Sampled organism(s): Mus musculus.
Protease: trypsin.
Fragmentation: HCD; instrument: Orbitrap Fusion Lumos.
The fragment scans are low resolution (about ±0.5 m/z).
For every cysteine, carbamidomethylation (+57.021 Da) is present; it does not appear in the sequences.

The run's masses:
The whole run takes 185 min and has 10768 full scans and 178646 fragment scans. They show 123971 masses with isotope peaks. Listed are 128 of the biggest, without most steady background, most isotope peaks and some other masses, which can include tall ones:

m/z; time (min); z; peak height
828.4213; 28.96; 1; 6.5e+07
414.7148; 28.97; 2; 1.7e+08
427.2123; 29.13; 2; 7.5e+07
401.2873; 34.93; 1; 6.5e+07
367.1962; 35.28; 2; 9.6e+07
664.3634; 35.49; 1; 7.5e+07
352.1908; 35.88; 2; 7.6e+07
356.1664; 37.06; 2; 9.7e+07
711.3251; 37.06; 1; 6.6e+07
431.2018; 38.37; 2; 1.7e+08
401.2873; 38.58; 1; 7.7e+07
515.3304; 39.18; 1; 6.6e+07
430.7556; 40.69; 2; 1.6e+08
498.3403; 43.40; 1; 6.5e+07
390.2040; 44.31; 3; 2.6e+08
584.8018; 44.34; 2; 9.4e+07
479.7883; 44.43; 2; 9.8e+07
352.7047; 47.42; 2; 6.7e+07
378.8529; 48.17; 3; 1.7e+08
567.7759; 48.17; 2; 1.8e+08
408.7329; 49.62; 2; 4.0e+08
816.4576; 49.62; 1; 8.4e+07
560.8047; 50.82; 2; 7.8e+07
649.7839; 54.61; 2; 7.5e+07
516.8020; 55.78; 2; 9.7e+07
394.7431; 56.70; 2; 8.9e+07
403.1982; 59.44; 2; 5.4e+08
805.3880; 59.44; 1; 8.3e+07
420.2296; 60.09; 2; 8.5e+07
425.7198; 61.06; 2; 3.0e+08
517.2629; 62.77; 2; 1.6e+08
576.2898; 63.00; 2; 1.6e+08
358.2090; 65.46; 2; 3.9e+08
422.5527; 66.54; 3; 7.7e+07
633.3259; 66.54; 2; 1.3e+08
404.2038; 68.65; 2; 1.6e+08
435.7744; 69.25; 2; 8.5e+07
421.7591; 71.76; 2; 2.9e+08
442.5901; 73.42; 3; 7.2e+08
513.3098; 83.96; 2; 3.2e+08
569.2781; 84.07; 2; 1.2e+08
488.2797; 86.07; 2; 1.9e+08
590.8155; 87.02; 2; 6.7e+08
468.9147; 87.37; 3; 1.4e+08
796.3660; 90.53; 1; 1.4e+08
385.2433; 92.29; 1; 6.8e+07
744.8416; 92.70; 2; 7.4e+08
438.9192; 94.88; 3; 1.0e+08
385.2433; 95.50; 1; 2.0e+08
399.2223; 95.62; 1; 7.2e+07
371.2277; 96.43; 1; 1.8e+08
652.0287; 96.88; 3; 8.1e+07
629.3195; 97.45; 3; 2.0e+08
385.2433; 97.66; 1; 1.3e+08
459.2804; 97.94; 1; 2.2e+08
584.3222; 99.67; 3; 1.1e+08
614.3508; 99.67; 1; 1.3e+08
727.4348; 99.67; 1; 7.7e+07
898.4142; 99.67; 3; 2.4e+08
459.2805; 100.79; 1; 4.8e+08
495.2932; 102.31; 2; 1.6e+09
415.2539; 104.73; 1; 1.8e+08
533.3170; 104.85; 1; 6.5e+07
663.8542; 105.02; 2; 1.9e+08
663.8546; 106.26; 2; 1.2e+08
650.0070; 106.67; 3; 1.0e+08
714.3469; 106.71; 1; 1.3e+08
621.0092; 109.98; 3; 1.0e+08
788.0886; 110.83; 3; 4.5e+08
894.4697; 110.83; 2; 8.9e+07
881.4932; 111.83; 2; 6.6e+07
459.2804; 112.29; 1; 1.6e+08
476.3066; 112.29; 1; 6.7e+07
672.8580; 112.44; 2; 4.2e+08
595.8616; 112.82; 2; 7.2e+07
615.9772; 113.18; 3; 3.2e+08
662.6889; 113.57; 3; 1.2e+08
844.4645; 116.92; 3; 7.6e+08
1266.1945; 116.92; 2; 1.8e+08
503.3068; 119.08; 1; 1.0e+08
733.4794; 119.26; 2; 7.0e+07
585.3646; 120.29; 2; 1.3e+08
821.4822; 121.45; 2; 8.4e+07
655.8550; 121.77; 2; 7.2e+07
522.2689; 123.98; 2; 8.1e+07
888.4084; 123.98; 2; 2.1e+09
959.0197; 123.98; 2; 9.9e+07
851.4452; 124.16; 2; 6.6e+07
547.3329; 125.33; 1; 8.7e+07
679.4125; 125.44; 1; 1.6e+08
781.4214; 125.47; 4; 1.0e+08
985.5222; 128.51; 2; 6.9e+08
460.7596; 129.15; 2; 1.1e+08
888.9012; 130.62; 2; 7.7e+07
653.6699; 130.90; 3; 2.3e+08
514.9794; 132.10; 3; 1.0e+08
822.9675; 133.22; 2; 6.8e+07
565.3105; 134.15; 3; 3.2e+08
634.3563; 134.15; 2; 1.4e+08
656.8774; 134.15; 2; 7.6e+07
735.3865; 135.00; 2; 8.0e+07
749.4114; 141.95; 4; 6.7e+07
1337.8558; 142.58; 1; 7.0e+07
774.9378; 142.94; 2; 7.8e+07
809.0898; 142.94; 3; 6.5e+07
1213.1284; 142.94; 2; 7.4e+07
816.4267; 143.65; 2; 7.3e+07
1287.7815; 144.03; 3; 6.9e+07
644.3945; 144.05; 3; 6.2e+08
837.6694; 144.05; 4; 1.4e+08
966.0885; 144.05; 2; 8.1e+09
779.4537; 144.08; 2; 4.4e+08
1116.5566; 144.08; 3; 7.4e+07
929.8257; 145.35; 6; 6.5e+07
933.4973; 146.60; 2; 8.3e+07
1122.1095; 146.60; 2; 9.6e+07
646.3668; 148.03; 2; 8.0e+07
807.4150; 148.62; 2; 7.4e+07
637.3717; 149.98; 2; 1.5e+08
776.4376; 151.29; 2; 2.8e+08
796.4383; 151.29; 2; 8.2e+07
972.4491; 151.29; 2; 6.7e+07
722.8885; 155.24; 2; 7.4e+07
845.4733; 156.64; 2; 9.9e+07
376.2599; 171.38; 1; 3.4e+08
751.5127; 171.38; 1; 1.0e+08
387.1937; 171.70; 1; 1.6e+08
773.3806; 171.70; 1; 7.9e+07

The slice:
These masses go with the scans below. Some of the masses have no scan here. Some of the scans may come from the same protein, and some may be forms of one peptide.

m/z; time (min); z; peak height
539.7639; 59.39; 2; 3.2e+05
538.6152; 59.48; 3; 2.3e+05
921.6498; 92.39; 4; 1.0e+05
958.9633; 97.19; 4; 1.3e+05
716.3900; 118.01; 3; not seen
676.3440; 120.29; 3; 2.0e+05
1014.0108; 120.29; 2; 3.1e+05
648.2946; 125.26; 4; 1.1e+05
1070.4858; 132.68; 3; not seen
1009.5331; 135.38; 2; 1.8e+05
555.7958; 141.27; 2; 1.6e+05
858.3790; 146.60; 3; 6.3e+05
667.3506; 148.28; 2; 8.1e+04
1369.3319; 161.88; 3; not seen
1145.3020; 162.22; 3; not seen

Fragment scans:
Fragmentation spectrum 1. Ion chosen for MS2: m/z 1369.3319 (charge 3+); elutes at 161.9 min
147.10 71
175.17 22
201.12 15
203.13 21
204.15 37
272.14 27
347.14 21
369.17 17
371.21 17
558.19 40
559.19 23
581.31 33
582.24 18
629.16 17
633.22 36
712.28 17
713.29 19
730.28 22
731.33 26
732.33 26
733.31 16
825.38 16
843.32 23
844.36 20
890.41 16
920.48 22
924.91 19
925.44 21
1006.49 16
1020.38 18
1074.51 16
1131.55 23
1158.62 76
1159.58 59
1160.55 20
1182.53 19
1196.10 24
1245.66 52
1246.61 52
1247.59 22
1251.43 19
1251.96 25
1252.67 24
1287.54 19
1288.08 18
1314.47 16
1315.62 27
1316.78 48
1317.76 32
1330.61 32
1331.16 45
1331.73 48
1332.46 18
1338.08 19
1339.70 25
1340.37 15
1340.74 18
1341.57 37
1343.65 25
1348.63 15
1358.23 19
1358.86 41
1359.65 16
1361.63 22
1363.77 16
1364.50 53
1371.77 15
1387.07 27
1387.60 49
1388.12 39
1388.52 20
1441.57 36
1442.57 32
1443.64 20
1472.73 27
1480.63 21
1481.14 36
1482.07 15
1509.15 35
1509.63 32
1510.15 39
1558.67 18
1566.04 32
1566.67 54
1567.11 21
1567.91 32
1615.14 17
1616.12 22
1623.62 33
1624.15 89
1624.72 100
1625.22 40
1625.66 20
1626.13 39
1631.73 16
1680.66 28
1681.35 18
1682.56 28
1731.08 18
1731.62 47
Likeliest peptide: TSISEETIDNGWLSALQLEAVTYAAQQHETFLPN[Deamidated]GDR (0.85)
Protein: Protein strawberry notch homolog 1 (Sbno1, Q689Z5)
Explained peaks: 175.17 = y1; 272.14 = y2-H2O; 347.14 = y3; 371.21 = b4-H2O; 730.28 = b7-H2O; 843.32 = b8-H2O; 920.48 = y8; 924.91 = y16++; 1006.49 = y27+++; 1074.51 = y19++; 1131.55 = y20++; 1251.96 = y22++; 1252.67 = b23-H2O++; 1287.54 = y23++; 1314.47 = y11; 1315.62 = b12-H2O; 1330.61 = y24++; 1387.07 = y25++; 1480.63 = y26++; 1509.15 = y27++; 1566.04 = y28++; 1623.62 = y29++

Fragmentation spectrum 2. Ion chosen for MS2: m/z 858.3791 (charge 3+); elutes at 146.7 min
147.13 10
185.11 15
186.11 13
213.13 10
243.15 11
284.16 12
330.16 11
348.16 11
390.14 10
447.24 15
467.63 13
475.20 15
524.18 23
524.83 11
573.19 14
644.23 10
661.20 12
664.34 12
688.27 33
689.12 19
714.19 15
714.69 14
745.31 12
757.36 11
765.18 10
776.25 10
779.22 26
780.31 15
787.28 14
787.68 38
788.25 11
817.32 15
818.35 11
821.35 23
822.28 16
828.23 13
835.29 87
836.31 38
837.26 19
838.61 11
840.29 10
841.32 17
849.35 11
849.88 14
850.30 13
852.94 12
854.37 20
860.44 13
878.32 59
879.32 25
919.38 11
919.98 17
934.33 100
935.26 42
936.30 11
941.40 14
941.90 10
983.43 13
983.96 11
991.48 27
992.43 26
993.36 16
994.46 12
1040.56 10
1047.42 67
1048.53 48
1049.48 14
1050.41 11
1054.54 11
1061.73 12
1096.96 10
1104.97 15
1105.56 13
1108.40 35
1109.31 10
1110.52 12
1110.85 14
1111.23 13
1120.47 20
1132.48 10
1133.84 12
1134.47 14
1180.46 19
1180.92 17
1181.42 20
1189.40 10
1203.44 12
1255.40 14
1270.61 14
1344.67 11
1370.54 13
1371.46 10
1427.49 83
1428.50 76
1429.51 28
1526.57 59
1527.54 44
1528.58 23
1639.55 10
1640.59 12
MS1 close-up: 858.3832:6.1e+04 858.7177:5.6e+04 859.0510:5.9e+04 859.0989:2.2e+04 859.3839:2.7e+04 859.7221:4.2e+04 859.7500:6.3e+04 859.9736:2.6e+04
Likeliest peptide: [Gln->pyro-Glu]-QLLHWCGDDFDGVIVFDECHK (0.99)
Protein: Protein strawberry notch homolog 1 (Sbno1, Q689Z5)
Explained peaks: 147.13 = y1; 284.16 = y2; 447.24 = a4; 467.63 = y7++; 475.20 = b4; 524.18 = y8++; 573.19 = y4; 644.23 = b5-NH3; 661.20 = b5; 688.27 = y5; 714.19 = b12++; 821.35 = b6; 835.29 = y6; 836.31 = y6 iso1; 850.30 = a7; 878.32 = b7; 879.32 = b7 iso1; 934.33 = y7; 935.26 = y7 iso1; 1047.42 = y8; 1048.53 = y8 iso1; 1108.40 = b9; 1109.31 = b9 iso1; 1203.44 = y10; 1255.40 = b10; 1370.54 = b11; 1371.46 = b11 iso1; 1427.49 = b12; 1428.50 = b12 iso1; 1526.57 = b13; 1527.54 = b13 iso1

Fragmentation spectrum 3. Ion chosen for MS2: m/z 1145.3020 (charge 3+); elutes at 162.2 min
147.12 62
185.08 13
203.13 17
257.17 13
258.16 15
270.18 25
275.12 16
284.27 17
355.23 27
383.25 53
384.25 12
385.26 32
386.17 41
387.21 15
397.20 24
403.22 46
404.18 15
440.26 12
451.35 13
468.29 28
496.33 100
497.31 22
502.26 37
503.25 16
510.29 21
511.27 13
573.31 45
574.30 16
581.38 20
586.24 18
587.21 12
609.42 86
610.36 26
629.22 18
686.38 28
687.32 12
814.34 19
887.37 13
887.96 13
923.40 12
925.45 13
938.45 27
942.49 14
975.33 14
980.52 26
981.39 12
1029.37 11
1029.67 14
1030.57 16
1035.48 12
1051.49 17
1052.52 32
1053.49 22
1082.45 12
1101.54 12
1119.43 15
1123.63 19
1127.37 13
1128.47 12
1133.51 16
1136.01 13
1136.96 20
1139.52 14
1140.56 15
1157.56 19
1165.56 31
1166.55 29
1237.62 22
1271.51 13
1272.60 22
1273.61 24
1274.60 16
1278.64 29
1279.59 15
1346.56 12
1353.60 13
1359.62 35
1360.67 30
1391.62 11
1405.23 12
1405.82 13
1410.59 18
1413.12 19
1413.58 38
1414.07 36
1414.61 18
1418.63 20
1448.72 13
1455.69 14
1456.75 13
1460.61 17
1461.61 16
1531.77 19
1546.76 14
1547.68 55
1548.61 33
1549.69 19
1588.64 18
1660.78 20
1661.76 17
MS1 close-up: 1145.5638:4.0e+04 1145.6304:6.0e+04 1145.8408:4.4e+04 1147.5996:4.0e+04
Likeliest peptide: IVGLIIPANCVSPLVNLLSTSDQSQQLAVQQK (0.99)
Protein: Protein strawberry notch homolog 1 (Sbno1, Q689Z5)
Explained peaks: 147.12 = y1; 185.08 = a2; 257.17 = y2-H2O; 258.16 = y2-NH3; 270.18 = b3; 275.12 = y2; 355.23 = a4; 383.25 = b4; 384.25 = b4 iso1; 385.26 = y3-H2O; 386.17 = y3-NH3; 387.21 = y3-NH3 iso1; 403.22 = y3; 404.18 = y3 iso1; 468.29 = a5; 496.33 = b5; 497.31 = b5 iso1; 502.26 = y4; 503.25 = y4 iso1; 573.31 = y5; 574.30 = y5 iso1; 581.38 = a6; 609.42 = b6; 610.36 = b6 iso1; 686.38 = y6; 687.32 = y6 iso1; 814.34 = y7; 887.37 = y16++ or b17++; 925.45 = y8-NH3; 942.49 = y8; 1051.49 = b10; 1140.56 = y10-NH3; 1157.56 = y10; 1237.62 = b12 or b24-H2O++; 1272.60 = y11; 1359.62 = y12; 1360.67 = y12 iso1; 1413.58 = y26++; 1547.68 = y14; 1548.61 = y14 iso1

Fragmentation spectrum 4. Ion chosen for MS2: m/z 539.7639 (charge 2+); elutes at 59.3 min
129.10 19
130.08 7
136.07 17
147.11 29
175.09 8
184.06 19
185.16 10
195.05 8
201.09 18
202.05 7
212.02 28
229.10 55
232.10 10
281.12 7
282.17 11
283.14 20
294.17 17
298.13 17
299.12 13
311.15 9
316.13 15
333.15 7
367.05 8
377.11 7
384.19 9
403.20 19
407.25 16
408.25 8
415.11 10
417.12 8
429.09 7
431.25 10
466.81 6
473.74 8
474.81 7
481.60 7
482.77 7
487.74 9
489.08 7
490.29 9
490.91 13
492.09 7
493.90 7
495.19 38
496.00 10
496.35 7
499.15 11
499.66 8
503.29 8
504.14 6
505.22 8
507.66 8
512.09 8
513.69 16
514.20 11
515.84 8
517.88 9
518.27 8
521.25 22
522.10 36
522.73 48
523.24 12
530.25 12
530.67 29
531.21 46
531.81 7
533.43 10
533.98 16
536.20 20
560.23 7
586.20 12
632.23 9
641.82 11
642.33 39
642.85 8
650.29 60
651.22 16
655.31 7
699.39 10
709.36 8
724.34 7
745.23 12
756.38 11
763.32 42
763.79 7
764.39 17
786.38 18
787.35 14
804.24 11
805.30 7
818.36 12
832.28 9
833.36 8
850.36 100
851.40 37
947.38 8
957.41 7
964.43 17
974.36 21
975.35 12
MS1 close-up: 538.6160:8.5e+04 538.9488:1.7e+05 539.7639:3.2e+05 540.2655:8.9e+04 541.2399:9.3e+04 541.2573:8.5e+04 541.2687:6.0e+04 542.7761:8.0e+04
Likeliest peptide: NNSLNELM[Oxidation]K (0.99)
Protein: Protein strawberry notch homolog 1 (Sbno1, Q689Z5)
Explained peaks: 129.10 = y1-H2O; 147.11 = y1; 201.09 = a2; 212.02 = b2-NH3; 229.10 = b2; 294.17 = y2; 298.13 = b3-H2O; 316.13 = b3; 407.25 = y3; 429.09 = b4; 482.77 = y8++; 518.27 = y4-H2O; 531.21 = prec-H2O++; 536.20 = y4; 632.23 = y5-H2O; 650.29 = y5; 651.22 = y5 iso1; 655.31 = b6-NH3; 763.32 = y6; 850.36 = y7; 851.40 = y7 iso1; 947.38 = y8-NH3; 964.43 = y8

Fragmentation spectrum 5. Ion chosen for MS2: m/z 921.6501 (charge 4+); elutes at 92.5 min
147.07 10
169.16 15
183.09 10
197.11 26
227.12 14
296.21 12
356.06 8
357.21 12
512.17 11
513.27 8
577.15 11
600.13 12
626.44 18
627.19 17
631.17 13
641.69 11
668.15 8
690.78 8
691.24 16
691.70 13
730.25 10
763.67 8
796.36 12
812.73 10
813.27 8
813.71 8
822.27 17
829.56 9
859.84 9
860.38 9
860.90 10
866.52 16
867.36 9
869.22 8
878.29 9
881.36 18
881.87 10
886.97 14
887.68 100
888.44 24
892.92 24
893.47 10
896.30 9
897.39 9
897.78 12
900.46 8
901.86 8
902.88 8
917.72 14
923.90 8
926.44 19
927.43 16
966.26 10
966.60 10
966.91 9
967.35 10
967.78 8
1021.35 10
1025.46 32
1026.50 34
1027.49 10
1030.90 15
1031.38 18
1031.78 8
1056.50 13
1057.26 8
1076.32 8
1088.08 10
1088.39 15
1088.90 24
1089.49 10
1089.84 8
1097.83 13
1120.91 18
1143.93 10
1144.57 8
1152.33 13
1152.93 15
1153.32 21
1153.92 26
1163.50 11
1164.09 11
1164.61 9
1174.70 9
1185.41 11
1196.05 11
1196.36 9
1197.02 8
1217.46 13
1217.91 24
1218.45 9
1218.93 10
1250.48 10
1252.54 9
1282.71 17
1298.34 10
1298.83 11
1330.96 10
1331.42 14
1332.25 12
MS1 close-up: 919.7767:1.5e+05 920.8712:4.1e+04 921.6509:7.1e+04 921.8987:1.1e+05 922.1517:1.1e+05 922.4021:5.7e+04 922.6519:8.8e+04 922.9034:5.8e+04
Likeliest peptide: VPVVKEEDEPEEEDEEEM[Oxidation]GHAETYAEYM[Oxidation]PIK (0.99)
Protein: Protein strawberry notch homolog 1 (Sbno1, Q689Z5)
Explained peaks: 147.07 = y1; 169.16 = a2; 197.11 = b2; 296.21 = b3; 357.21 = y3; 626.44 = b11++; 690.78 = b12++; 796.36 = y6; 813.27 = b14++; 901.86 = y15++; 966.26 = y16++; 1025.46 = b9; 1088.08 = y18++; 1331.42 = y11; 1332.25 = y11 iso1

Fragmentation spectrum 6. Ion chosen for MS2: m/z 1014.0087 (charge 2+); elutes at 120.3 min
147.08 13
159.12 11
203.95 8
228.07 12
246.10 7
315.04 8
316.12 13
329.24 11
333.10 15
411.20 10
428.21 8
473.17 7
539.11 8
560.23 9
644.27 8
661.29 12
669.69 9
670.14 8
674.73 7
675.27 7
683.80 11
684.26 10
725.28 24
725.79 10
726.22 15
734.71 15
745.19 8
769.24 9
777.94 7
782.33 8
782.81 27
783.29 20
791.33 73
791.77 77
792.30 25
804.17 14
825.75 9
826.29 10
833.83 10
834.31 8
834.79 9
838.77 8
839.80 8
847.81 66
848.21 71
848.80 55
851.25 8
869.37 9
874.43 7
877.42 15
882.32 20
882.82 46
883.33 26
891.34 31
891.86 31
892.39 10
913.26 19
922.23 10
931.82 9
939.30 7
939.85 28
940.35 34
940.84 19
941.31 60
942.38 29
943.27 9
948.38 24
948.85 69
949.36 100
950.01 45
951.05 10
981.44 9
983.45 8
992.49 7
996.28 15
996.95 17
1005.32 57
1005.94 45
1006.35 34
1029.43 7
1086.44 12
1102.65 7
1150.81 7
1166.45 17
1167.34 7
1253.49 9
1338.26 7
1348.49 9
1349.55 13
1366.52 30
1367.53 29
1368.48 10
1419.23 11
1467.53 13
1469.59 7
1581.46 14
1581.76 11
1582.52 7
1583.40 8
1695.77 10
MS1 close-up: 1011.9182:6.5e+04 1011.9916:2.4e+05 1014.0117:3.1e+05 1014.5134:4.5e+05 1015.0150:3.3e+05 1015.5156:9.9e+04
Likeliest peptide: [Gln->pyro-Glu]-QLWQQHHPQSITNLSNL (0.99)
Protein: Protein strawberry notch homolog 1 (Sbno1, Q689Z5)
Explained peaks: 159.12 = immonium W; 228.07 = y2-H2O; 246.10 = y2; 315.04 = y3-H2O; 316.12 = y3-NH3; 333.10 = y3; 411.20 = b3; 428.21 = y4-H2O; 539.11 = b4; 560.23 = y5; 644.27 = y6-NH3; 661.29 = y6; 745.19 = y13++; 791.77 = b13++; 804.17 = b6; 848.21 = b14++; 891.34 = b15++; 941.31 = b7; 942.38 = b7 iso1; 948.85 = b16++; 1005.32 = prec-H2O++; 1005.94 = prec-NH3++; 1086.44 = y10; 1166.45 = b9; 1167.34 = b9 iso1; 1253.49 = b10; 1349.55 = b11-NH3; 1366.52 = b11; 1367.53 = b11 iso1; 1467.53 = b12; 1581.76 = b13

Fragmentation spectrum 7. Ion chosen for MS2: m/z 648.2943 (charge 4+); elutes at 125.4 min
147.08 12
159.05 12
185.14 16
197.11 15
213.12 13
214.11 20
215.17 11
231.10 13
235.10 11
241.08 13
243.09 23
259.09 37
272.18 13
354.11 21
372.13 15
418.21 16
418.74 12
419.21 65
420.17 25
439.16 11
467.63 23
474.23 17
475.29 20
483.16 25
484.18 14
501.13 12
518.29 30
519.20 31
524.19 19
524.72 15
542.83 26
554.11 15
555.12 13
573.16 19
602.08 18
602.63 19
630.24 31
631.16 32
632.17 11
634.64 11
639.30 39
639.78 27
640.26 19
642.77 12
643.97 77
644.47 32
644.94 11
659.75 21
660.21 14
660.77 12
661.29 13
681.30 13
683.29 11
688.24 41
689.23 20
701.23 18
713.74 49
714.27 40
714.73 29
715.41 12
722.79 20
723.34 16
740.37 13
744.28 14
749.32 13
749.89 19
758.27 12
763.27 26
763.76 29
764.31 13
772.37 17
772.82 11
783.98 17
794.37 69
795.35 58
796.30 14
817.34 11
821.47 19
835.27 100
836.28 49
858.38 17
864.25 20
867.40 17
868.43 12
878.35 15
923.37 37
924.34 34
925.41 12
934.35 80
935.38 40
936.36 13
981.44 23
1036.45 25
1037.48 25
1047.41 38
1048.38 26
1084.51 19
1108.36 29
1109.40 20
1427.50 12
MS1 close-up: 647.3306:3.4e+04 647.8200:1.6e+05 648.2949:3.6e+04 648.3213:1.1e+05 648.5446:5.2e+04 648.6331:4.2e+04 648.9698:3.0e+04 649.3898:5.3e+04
Against scan 2, the neutral mass is about 17.03 Da heavier. Shared peaks include that scan's y1, y4, y5, y6, y7 and y8. Shifted by that mass, divided by the ion's charge: scan 2's b12++ to 722.79.
Likeliest peptide: QLLHWCGDDFDGVIVFDECHK (0.99)
Protein: Protein strawberry notch homolog 1 (Sbno1, Q689Z5)
Explained peaks: 147.08 = y1; 159.05 = immonium W; 214.11 = a2; 474.23 = b4-H2O; 475.29 = b4-NH3; 573.16 = y4; 602.63 = y10++; 643.97 = prec-H2O++++; 659.75 = y11++; 688.24 = y5; 689.23 = y5 iso1; 713.74 = b12-H2O++; 722.79 = b12++; 772.37 = b13++; 835.27 = y6; 836.28 = y6 iso1; 878.35 = b15++ or b7-NH3; 934.35 = y7; 935.38 = y7 iso1; 1047.41 = y8; 1048.38 = y8 iso1; 1108.36 = b9-NH3; 1109.40 = b9-NH3 iso1

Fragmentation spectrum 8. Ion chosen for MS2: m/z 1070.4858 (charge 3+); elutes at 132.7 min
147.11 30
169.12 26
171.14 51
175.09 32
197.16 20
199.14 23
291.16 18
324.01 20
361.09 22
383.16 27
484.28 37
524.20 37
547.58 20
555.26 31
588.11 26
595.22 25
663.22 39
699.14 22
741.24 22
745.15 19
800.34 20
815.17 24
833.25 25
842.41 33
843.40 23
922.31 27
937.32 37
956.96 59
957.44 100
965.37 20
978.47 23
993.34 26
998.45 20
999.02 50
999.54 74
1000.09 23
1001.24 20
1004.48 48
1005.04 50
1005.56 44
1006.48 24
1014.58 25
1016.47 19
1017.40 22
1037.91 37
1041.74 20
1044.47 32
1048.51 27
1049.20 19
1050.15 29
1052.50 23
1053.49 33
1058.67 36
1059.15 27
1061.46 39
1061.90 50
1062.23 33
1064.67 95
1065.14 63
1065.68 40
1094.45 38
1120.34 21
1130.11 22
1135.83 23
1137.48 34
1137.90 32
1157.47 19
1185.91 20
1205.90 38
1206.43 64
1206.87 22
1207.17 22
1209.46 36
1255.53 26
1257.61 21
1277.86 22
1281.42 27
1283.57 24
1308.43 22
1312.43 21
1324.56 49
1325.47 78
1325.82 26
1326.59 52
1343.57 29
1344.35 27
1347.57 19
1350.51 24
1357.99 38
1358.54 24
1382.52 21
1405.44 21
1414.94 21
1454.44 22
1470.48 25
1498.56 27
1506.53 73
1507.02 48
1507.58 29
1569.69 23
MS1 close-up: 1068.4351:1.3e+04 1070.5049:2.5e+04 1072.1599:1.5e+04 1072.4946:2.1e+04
Likeliest peptide: VVSDDALVHWLDQYNSSADTCTHAYWR (0.99)
Protein: Protein strawberry notch homolog 1 (Sbno1, Q689Z5)
Explained peaks: 171.14 = a2; 175.09 = y1; 199.14 = b2; 361.09 = y2; 383.16 = b4-H2O; 524.20 = y3; 595.22 = y4; 833.25 = y6; 937.32 = y23+++; 965.37 = b17++; 993.34 = y7; 1004.48 = y25+++; 1037.91 = y26+++; 1044.47 = y17++; 1058.67 = b19++; 1064.67 = prec-H2O+++; 1094.45 = y8; 1137.48 = y18++; 1206.43 = y19++; 1209.46 = y9; 1255.53 = y20++; 1308.43 = b23++; 1312.43 = y21++; 1343.57 = b24++; 1347.57 = y22++; 1350.51 = y11-NH3 or b12; 1405.44 = y23++; 1454.44 = y12; 1506.53 = y25++

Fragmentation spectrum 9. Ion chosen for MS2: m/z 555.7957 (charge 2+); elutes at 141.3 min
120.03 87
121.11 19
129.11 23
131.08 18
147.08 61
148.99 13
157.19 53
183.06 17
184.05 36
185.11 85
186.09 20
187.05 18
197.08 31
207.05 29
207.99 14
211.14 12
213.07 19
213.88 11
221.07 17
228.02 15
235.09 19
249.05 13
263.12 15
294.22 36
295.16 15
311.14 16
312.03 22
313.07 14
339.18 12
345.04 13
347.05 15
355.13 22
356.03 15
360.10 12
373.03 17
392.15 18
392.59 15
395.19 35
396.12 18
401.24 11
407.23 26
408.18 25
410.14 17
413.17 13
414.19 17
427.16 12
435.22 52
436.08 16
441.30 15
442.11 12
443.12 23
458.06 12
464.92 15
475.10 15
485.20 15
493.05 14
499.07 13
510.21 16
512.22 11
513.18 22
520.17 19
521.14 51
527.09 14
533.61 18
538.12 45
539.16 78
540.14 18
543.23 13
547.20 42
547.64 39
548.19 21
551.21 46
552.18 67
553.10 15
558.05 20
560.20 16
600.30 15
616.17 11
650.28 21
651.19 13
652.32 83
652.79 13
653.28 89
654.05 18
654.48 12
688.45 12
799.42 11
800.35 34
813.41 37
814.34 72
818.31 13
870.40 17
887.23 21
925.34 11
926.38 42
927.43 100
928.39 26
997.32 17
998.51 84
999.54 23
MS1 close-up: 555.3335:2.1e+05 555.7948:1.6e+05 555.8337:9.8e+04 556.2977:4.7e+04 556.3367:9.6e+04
Likeliest peptide: [Gln->pyro-Glu]-QLSFTGVTFK (0.99)
Protein: Protein strawberry notch homolog 1 (Sbno1, Q689Z5)
Explained peaks: 120.03 = immonium F; 129.11 = y1-H2O; 147.08 = y1; 197.08 = a2; 207.05 = b2-H2O; 294.22 = y2; 312.03 = b3; 395.19 = y3; 543.23 = b5-NH3; 551.21 = y5; 560.20 = b5; 652.32 = y6; 799.42 = y7; 999.54 = y9

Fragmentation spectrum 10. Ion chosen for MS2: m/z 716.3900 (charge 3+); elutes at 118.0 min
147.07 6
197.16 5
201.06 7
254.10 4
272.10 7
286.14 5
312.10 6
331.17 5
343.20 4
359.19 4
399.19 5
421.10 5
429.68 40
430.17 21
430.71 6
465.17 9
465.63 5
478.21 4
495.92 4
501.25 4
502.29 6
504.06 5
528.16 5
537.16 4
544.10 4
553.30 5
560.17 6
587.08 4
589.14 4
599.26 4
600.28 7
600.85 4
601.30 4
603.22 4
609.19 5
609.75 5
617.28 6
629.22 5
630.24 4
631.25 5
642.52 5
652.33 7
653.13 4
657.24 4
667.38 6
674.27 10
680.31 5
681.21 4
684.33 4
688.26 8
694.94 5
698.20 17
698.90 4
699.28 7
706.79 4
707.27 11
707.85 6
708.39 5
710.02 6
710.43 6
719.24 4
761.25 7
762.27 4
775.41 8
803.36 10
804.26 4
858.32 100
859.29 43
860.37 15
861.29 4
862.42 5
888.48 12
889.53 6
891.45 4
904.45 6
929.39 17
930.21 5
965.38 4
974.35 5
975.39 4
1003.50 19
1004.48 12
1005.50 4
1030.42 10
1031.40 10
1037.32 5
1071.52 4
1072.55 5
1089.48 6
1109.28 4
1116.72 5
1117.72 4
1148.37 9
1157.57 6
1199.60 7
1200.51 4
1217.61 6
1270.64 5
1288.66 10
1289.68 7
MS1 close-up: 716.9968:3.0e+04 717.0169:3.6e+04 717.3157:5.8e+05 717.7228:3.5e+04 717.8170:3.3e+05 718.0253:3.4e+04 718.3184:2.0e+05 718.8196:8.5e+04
Likeliest peptide: KLYSLLGIDLTAPSNNSSPR isolated at M+1 (0.99)
Protein: Protein strawberry notch homolog 1 (Sbno1, Q689Z5)
Explained peaks: 254.10 = y2-H2O; 272.10 = y2; 359.19 = y3; 429.68 = y8++; 465.17 = y9++; 560.17 = y5; 657.24 = y6-NH3; 674.27 = y6; 761.25 = y7; 762.27 = y7 iso1; 775.41 = b7; 858.32 = y8; 859.29 = y8 iso1; 888.48 = b8; 889.53 = b8 iso1; 929.39 = y9; 930.21 = y9 iso1; 1003.50 = b9; 1004.48 = b9 iso1; 1030.42 = y10; 1116.72 = b10; 1117.72 = b10 iso1; 1199.60 = b11-H2O; 1200.51 = b11-H2O iso1; 1217.61 = b11; 1270.64 = b12-H2O; 1288.66 = b12; 1289.68 = b12 iso1

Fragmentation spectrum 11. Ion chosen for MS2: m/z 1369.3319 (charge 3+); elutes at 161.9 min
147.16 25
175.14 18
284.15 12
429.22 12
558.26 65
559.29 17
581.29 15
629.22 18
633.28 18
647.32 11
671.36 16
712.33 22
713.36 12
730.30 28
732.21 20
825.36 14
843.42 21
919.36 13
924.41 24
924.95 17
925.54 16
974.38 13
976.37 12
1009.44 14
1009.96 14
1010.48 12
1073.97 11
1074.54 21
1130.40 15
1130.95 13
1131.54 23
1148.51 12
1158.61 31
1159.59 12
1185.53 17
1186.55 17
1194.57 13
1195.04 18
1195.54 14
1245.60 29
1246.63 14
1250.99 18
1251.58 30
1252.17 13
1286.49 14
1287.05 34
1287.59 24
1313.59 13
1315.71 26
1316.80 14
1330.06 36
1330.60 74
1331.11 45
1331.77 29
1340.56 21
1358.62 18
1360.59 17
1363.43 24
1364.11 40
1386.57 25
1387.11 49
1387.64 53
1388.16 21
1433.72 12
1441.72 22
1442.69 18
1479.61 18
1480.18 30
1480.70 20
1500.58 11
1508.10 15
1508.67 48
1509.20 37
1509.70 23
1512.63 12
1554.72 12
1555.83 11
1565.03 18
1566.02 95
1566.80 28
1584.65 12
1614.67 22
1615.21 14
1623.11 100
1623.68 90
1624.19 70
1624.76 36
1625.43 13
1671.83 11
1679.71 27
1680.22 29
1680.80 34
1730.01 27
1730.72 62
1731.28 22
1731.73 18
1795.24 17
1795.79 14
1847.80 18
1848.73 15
Likeliest peptide: TSISEETIDNGWLSALQLEAVTYAAQ[Deamidated]QHETFLPNGDR (0.35); alternatively TSISEETIDN[Deamidated]GWLSALQLEAVTYAAQQHETFLPNGDR (0.30); alternatively TSISEETIDNGWLSALQLEAVTYAAQQHETFLPNGDR isolated at M+1 (0.15)
A deamidated peptide is hard to tell from a heavier isotope of the unmodified one.
Protein: Protein strawberry notch homolog 1 (Sbno1, Q689Z5), if the peptide is right
Explained peaks for the leading candidate: 175.14 = y1; 284.15 = b3-H2O; 558.26 = y5; 559.29 = y5 iso1; 629.22 = b6-H2O; 647.32 = b6; 671.36 = y6; 730.30 = b7-H2O; 843.42 = b8-H2O; 919.36 = y8; 924.95 = y16++; 976.37 = b9; 1009.96 = y18++; 1074.54 = y19++; 1131.54 = y20++; 1185.53 = y10; 1195.04 = y21++; 1251.58 = y22++; 1287.05 = y23++; 1313.59 = y11; 1330.60 = y24++; 1363.43 = prec-H2O+++; 1387.64 = y25++; 1480.18 = y26++; 1508.67 = y27++; 1566.02 = y28++; 1584.65 = y14; 1623.11 = y29++; 1680.22 = y30++; 1730.72 = y31++; 1795.24 = y32++

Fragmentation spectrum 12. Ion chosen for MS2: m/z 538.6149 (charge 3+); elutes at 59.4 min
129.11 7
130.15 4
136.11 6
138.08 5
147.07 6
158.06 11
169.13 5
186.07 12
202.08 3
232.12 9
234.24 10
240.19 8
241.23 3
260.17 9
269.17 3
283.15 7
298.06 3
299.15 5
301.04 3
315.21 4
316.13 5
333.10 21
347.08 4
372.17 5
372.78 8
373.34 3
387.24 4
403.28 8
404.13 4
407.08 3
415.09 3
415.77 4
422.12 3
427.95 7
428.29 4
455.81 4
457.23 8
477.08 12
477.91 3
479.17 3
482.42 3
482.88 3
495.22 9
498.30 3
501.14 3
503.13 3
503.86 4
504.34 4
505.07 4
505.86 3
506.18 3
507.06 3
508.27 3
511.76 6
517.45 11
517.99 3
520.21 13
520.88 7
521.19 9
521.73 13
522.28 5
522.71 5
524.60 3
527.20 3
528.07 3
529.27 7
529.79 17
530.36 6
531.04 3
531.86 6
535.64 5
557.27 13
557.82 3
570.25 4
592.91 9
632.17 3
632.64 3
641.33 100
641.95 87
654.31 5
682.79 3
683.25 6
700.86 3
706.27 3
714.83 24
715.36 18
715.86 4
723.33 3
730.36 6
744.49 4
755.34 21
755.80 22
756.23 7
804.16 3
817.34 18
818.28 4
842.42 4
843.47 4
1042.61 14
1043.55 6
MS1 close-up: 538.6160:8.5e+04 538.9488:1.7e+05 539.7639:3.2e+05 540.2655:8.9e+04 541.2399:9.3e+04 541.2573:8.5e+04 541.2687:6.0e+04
Likeliest peptide: NAM[Oxidation]PAAPSKDQVQLK (0.99)
Protein: Protein strawberry notch homolog 1 (Sbno1, Q689Z5)
Explained peaks: 147.07 = y1; 158.06 = a2; 186.07 = b2; 260.17 = y2; 333.10 = b3; 477.08 = y13+++; 501.14 = b5; 521.73 = y9++; 557.27 = y10++; 592.91 = y11++; 641.33 = y12++; 714.83 = y13++; 730.36 = y6; 1042.61 = y9; 1043.55 = y9 iso1

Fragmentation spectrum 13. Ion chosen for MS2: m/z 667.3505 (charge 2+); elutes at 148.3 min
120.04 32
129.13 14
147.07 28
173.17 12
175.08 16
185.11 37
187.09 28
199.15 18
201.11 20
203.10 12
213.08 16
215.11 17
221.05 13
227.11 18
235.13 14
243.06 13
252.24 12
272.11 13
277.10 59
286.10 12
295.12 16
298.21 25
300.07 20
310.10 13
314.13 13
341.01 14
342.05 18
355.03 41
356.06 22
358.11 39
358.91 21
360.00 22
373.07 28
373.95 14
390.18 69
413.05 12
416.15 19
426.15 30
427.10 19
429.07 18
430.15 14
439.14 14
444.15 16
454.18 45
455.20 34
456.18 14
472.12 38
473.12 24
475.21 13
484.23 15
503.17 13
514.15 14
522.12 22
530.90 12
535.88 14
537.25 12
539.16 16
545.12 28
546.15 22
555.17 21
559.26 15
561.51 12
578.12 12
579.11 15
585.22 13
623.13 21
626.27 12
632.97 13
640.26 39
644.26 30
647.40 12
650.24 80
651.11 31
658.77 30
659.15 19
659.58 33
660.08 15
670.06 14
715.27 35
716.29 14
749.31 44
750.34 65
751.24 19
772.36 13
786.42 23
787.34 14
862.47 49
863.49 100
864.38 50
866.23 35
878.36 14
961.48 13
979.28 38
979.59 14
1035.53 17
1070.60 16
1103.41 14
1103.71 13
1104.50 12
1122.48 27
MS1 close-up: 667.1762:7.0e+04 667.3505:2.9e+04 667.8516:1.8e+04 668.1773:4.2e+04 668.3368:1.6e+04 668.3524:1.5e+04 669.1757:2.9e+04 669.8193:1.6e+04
Likeliest peptide: not identified

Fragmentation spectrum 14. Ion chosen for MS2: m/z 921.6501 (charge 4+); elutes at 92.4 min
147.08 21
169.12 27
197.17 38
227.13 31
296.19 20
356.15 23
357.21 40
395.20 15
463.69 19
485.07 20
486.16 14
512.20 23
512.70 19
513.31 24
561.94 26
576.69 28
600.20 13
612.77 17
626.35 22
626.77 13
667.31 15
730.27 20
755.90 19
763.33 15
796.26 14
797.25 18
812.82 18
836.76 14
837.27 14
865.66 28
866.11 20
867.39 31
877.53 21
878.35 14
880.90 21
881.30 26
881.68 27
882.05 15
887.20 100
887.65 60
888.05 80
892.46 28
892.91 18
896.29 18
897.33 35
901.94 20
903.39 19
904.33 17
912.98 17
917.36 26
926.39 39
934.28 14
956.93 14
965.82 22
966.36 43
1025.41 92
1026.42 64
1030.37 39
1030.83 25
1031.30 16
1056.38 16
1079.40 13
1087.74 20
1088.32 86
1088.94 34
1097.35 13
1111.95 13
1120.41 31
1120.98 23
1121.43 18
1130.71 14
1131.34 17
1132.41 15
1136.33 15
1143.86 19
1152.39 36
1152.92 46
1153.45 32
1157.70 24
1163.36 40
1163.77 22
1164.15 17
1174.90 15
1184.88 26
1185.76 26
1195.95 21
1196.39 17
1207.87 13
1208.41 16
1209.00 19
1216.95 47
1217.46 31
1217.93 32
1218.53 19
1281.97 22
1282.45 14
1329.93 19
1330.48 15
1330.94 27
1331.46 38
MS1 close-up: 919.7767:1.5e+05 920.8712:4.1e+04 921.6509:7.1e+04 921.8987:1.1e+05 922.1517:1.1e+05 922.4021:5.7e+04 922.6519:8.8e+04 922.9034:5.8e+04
The same precursor as scan 5 and at about the same time. The peaks in common include scan 5's b11++, b14++, y1, y3, y6, y11, y16++ and y18++.
Likeliest peptide: VPVVKEEDEPEEEDEEEM[Oxidation]GHAETYAEYM[Oxidation]PIK (0.99)
Protein: Protein strawberry notch homolog 1 (Sbno1, Q689Z5)
Explained peaks: 147.08 = y1; 169.12 = a2; 197.17 = b2; 296.19 = b3; 357.21 = y3; 395.20 = b4; 513.31 = b9++; 561.94 = b10++; 626.35 = b11++; 667.31 = y5; 763.33 = b7-H2O or y13++; 796.26 = y6; 812.82 = b14++; 867.39 = y7; 877.53 = b15++; 887.20 = y22+++; 896.29 = b8; 917.36 = prec-H2O++++; 966.36 = y16++; 1025.41 = b9; 1026.42 = b9 iso1; 1030.37 = y8 or y17++; 1088.32 = y18++; 1097.35 = y27+++; 1131.34 = y9; 1152.92 = y19++; 1163.36 = y29+++; 1216.95 = y20++; 1329.93 = y22++; 1331.46 = y11

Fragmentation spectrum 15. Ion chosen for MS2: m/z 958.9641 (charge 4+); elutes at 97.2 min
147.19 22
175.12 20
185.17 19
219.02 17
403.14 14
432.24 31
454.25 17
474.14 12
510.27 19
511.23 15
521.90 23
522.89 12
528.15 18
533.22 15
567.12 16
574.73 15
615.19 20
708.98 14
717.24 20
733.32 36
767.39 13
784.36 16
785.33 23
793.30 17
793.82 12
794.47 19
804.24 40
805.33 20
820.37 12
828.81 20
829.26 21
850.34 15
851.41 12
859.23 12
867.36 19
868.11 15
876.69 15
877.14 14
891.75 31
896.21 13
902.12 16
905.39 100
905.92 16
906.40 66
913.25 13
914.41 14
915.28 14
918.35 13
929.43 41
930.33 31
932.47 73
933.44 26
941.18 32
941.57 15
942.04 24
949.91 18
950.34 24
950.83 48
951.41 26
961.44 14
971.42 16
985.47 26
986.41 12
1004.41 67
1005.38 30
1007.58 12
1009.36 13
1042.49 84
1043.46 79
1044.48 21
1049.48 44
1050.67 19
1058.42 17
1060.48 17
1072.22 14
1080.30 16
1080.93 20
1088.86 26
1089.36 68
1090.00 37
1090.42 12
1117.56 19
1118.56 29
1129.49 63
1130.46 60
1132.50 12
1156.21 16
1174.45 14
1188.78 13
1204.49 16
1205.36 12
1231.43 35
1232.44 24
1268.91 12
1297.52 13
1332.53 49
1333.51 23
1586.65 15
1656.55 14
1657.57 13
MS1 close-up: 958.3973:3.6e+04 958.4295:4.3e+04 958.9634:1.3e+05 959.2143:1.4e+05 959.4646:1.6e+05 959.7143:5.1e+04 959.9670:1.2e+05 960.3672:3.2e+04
Likeliest peptide: RPSFSSAPVISPASNSAPANSNSNSNSSLVTSQDAVER (0.99)
Protein: Protein strawberry notch homolog 1 (Sbno1, Q689Z5)
Explained peaks: 175.12 = y1; 403.14 = y3; 474.14 = y4; 521.90 = b10++; 717.24 = y6; 733.32 = b7; 793.30 = b16++; 804.24 = y7; 805.33 = y7 iso1; 828.81 = b17++; 905.39 = y8; 929.43 = b9; 930.33 = b9 iso1; 1004.41 = y9; 1005.38 = y9 iso1; 1042.49 = b10; 1089.36 = y21++; 1117.56 = y10; 1129.49 = b11; 1204.49 = y11; 1205.36 = y11 iso1; 1586.65 = y32++

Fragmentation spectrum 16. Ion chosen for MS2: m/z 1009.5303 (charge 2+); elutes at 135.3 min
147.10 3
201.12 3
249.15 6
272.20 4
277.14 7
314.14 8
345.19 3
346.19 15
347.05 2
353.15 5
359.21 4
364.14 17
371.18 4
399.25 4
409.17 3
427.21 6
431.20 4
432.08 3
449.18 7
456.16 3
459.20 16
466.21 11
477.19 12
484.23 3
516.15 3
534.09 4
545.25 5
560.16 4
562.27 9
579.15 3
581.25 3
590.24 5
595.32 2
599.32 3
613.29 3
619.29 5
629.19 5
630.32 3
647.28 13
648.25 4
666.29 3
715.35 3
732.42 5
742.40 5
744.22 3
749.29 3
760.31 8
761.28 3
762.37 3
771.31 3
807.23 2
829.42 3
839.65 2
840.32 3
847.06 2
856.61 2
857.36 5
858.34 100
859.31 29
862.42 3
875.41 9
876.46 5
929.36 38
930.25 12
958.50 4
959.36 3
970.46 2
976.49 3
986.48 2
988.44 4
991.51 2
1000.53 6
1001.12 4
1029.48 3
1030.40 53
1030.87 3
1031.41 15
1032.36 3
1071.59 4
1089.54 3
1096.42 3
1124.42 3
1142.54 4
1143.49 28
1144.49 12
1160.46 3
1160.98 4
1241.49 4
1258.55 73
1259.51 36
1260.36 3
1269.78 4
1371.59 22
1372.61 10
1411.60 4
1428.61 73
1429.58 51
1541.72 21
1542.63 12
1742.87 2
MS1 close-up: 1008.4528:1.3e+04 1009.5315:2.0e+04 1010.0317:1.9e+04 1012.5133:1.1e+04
Likeliest peptide: LYSLLGIDLTAPSNNSSPR (0.99)
Protein: Protein strawberry notch homolog 1 (Sbno1, Q689Z5)
Explained peaks: 249.15 = a2; 272.20 = y2; 277.14 = b2; 346.19 = b3-H2O; 359.21 = y3; 364.14 = b3; 449.18 = a4; 459.20 = b4-H2O; 477.19 = b4; 560.16 = y5; 562.27 = a5; 590.24 = b5; 619.29 = a6; 629.19 = b6-H2O; 647.28 = b6; 648.25 = b6 iso1; 732.42 = a7; 742.40 = b7-H2O; 744.22 = y7-NH3; 760.31 = b7; 761.28 = y7; 771.31 = y15++; 840.32 = y8-H2O; 857.36 = b8-H2O; 858.34 = y8; 859.31 = y8 iso1; 875.41 = b8; 876.46 = b8 iso1; 929.36 = y9; 930.25 = y9 iso1; 970.46 = b9-H2O; 988.44 = b9; 1000.53 = prec-H2O++; 1030.40 = y10; 1071.59 = b10-H2O; 1089.54 = b10; 1142.54 = b11-H2O; 1143.49 = y11; 1144.49 = y11 iso1; 1160.46 = b11; 1241.49 = y12-NH3; 1258.55 = y12; 1259.51 = y12 iso1; 1371.59 = y13; 1372.61 = y13 iso1; 1411.60 = y14-NH3; 1428.61 = y14; 1429.58 = y14 iso1; 1541.72 = y15; 1542.63 = y15 iso1

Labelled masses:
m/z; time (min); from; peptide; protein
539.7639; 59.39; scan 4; NNSLNELM[Oxidation]K; Sbno1
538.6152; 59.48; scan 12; NAM[Oxidation]PAAPSKDQVQLK; Sbno1
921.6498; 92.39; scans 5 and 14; VPVVKEEDEPEEEDEEEM[Oxidation]GHAETYAEYM[Oxidation]PIK; Sbno1
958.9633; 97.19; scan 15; RPSFSSAPVISPASNSAPANSNSNSNSSLVTSQDAVER; Sbno1
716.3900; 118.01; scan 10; KLYSLLGIDLTAPSNNSSPR isolated at M+1; Sbno1
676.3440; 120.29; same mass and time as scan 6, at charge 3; [Gln->pyro-Glu]-QLWQQHHPQSITNLSNL; Sbno1
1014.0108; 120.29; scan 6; [Gln->pyro-Glu]-QLWQQHHPQSITNLSNL; Sbno1
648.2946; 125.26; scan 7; QLLHWCGDDFDGVIVFDECHK; Sbno1
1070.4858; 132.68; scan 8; VVSDDALVHWLDQYNSSADTCTHAYWR; Sbno1
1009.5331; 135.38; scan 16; LYSLLGIDLTAPSNNSSPR; Sbno1
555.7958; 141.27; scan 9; [Gln->pyro-Glu]-QLSFTGVTFK; Sbno1
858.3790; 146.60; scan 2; [Gln->pyro-Glu]-QLLHWCGDDFDGVIVFDECHK; Sbno1
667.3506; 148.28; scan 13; unknown; -
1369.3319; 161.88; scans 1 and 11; TSISEETIDNGWLSALQLEAVTYAAQQHETFLPN[Deamidated]GDR; Sbno1
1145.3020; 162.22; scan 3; IVGLIIPANCVSPLVNLLSTSDQSQQLAVQQK; Sbno1

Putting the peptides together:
- Scans 1, 2, 3, 4, 5, 6, 7, 8, 9, 10, 12, 14, 15 and 16: 12 peptides of Protein strawberry notch homolog 1 (Sbno1, Q689Z5). These scans cover residues 139-153, 158-166, 217-247, 276-312, 418-438, 533-542, 674-693, 810-847, 1254-1280 and 1342-1390 of its 1390 residues. Scan 11 may belong here too.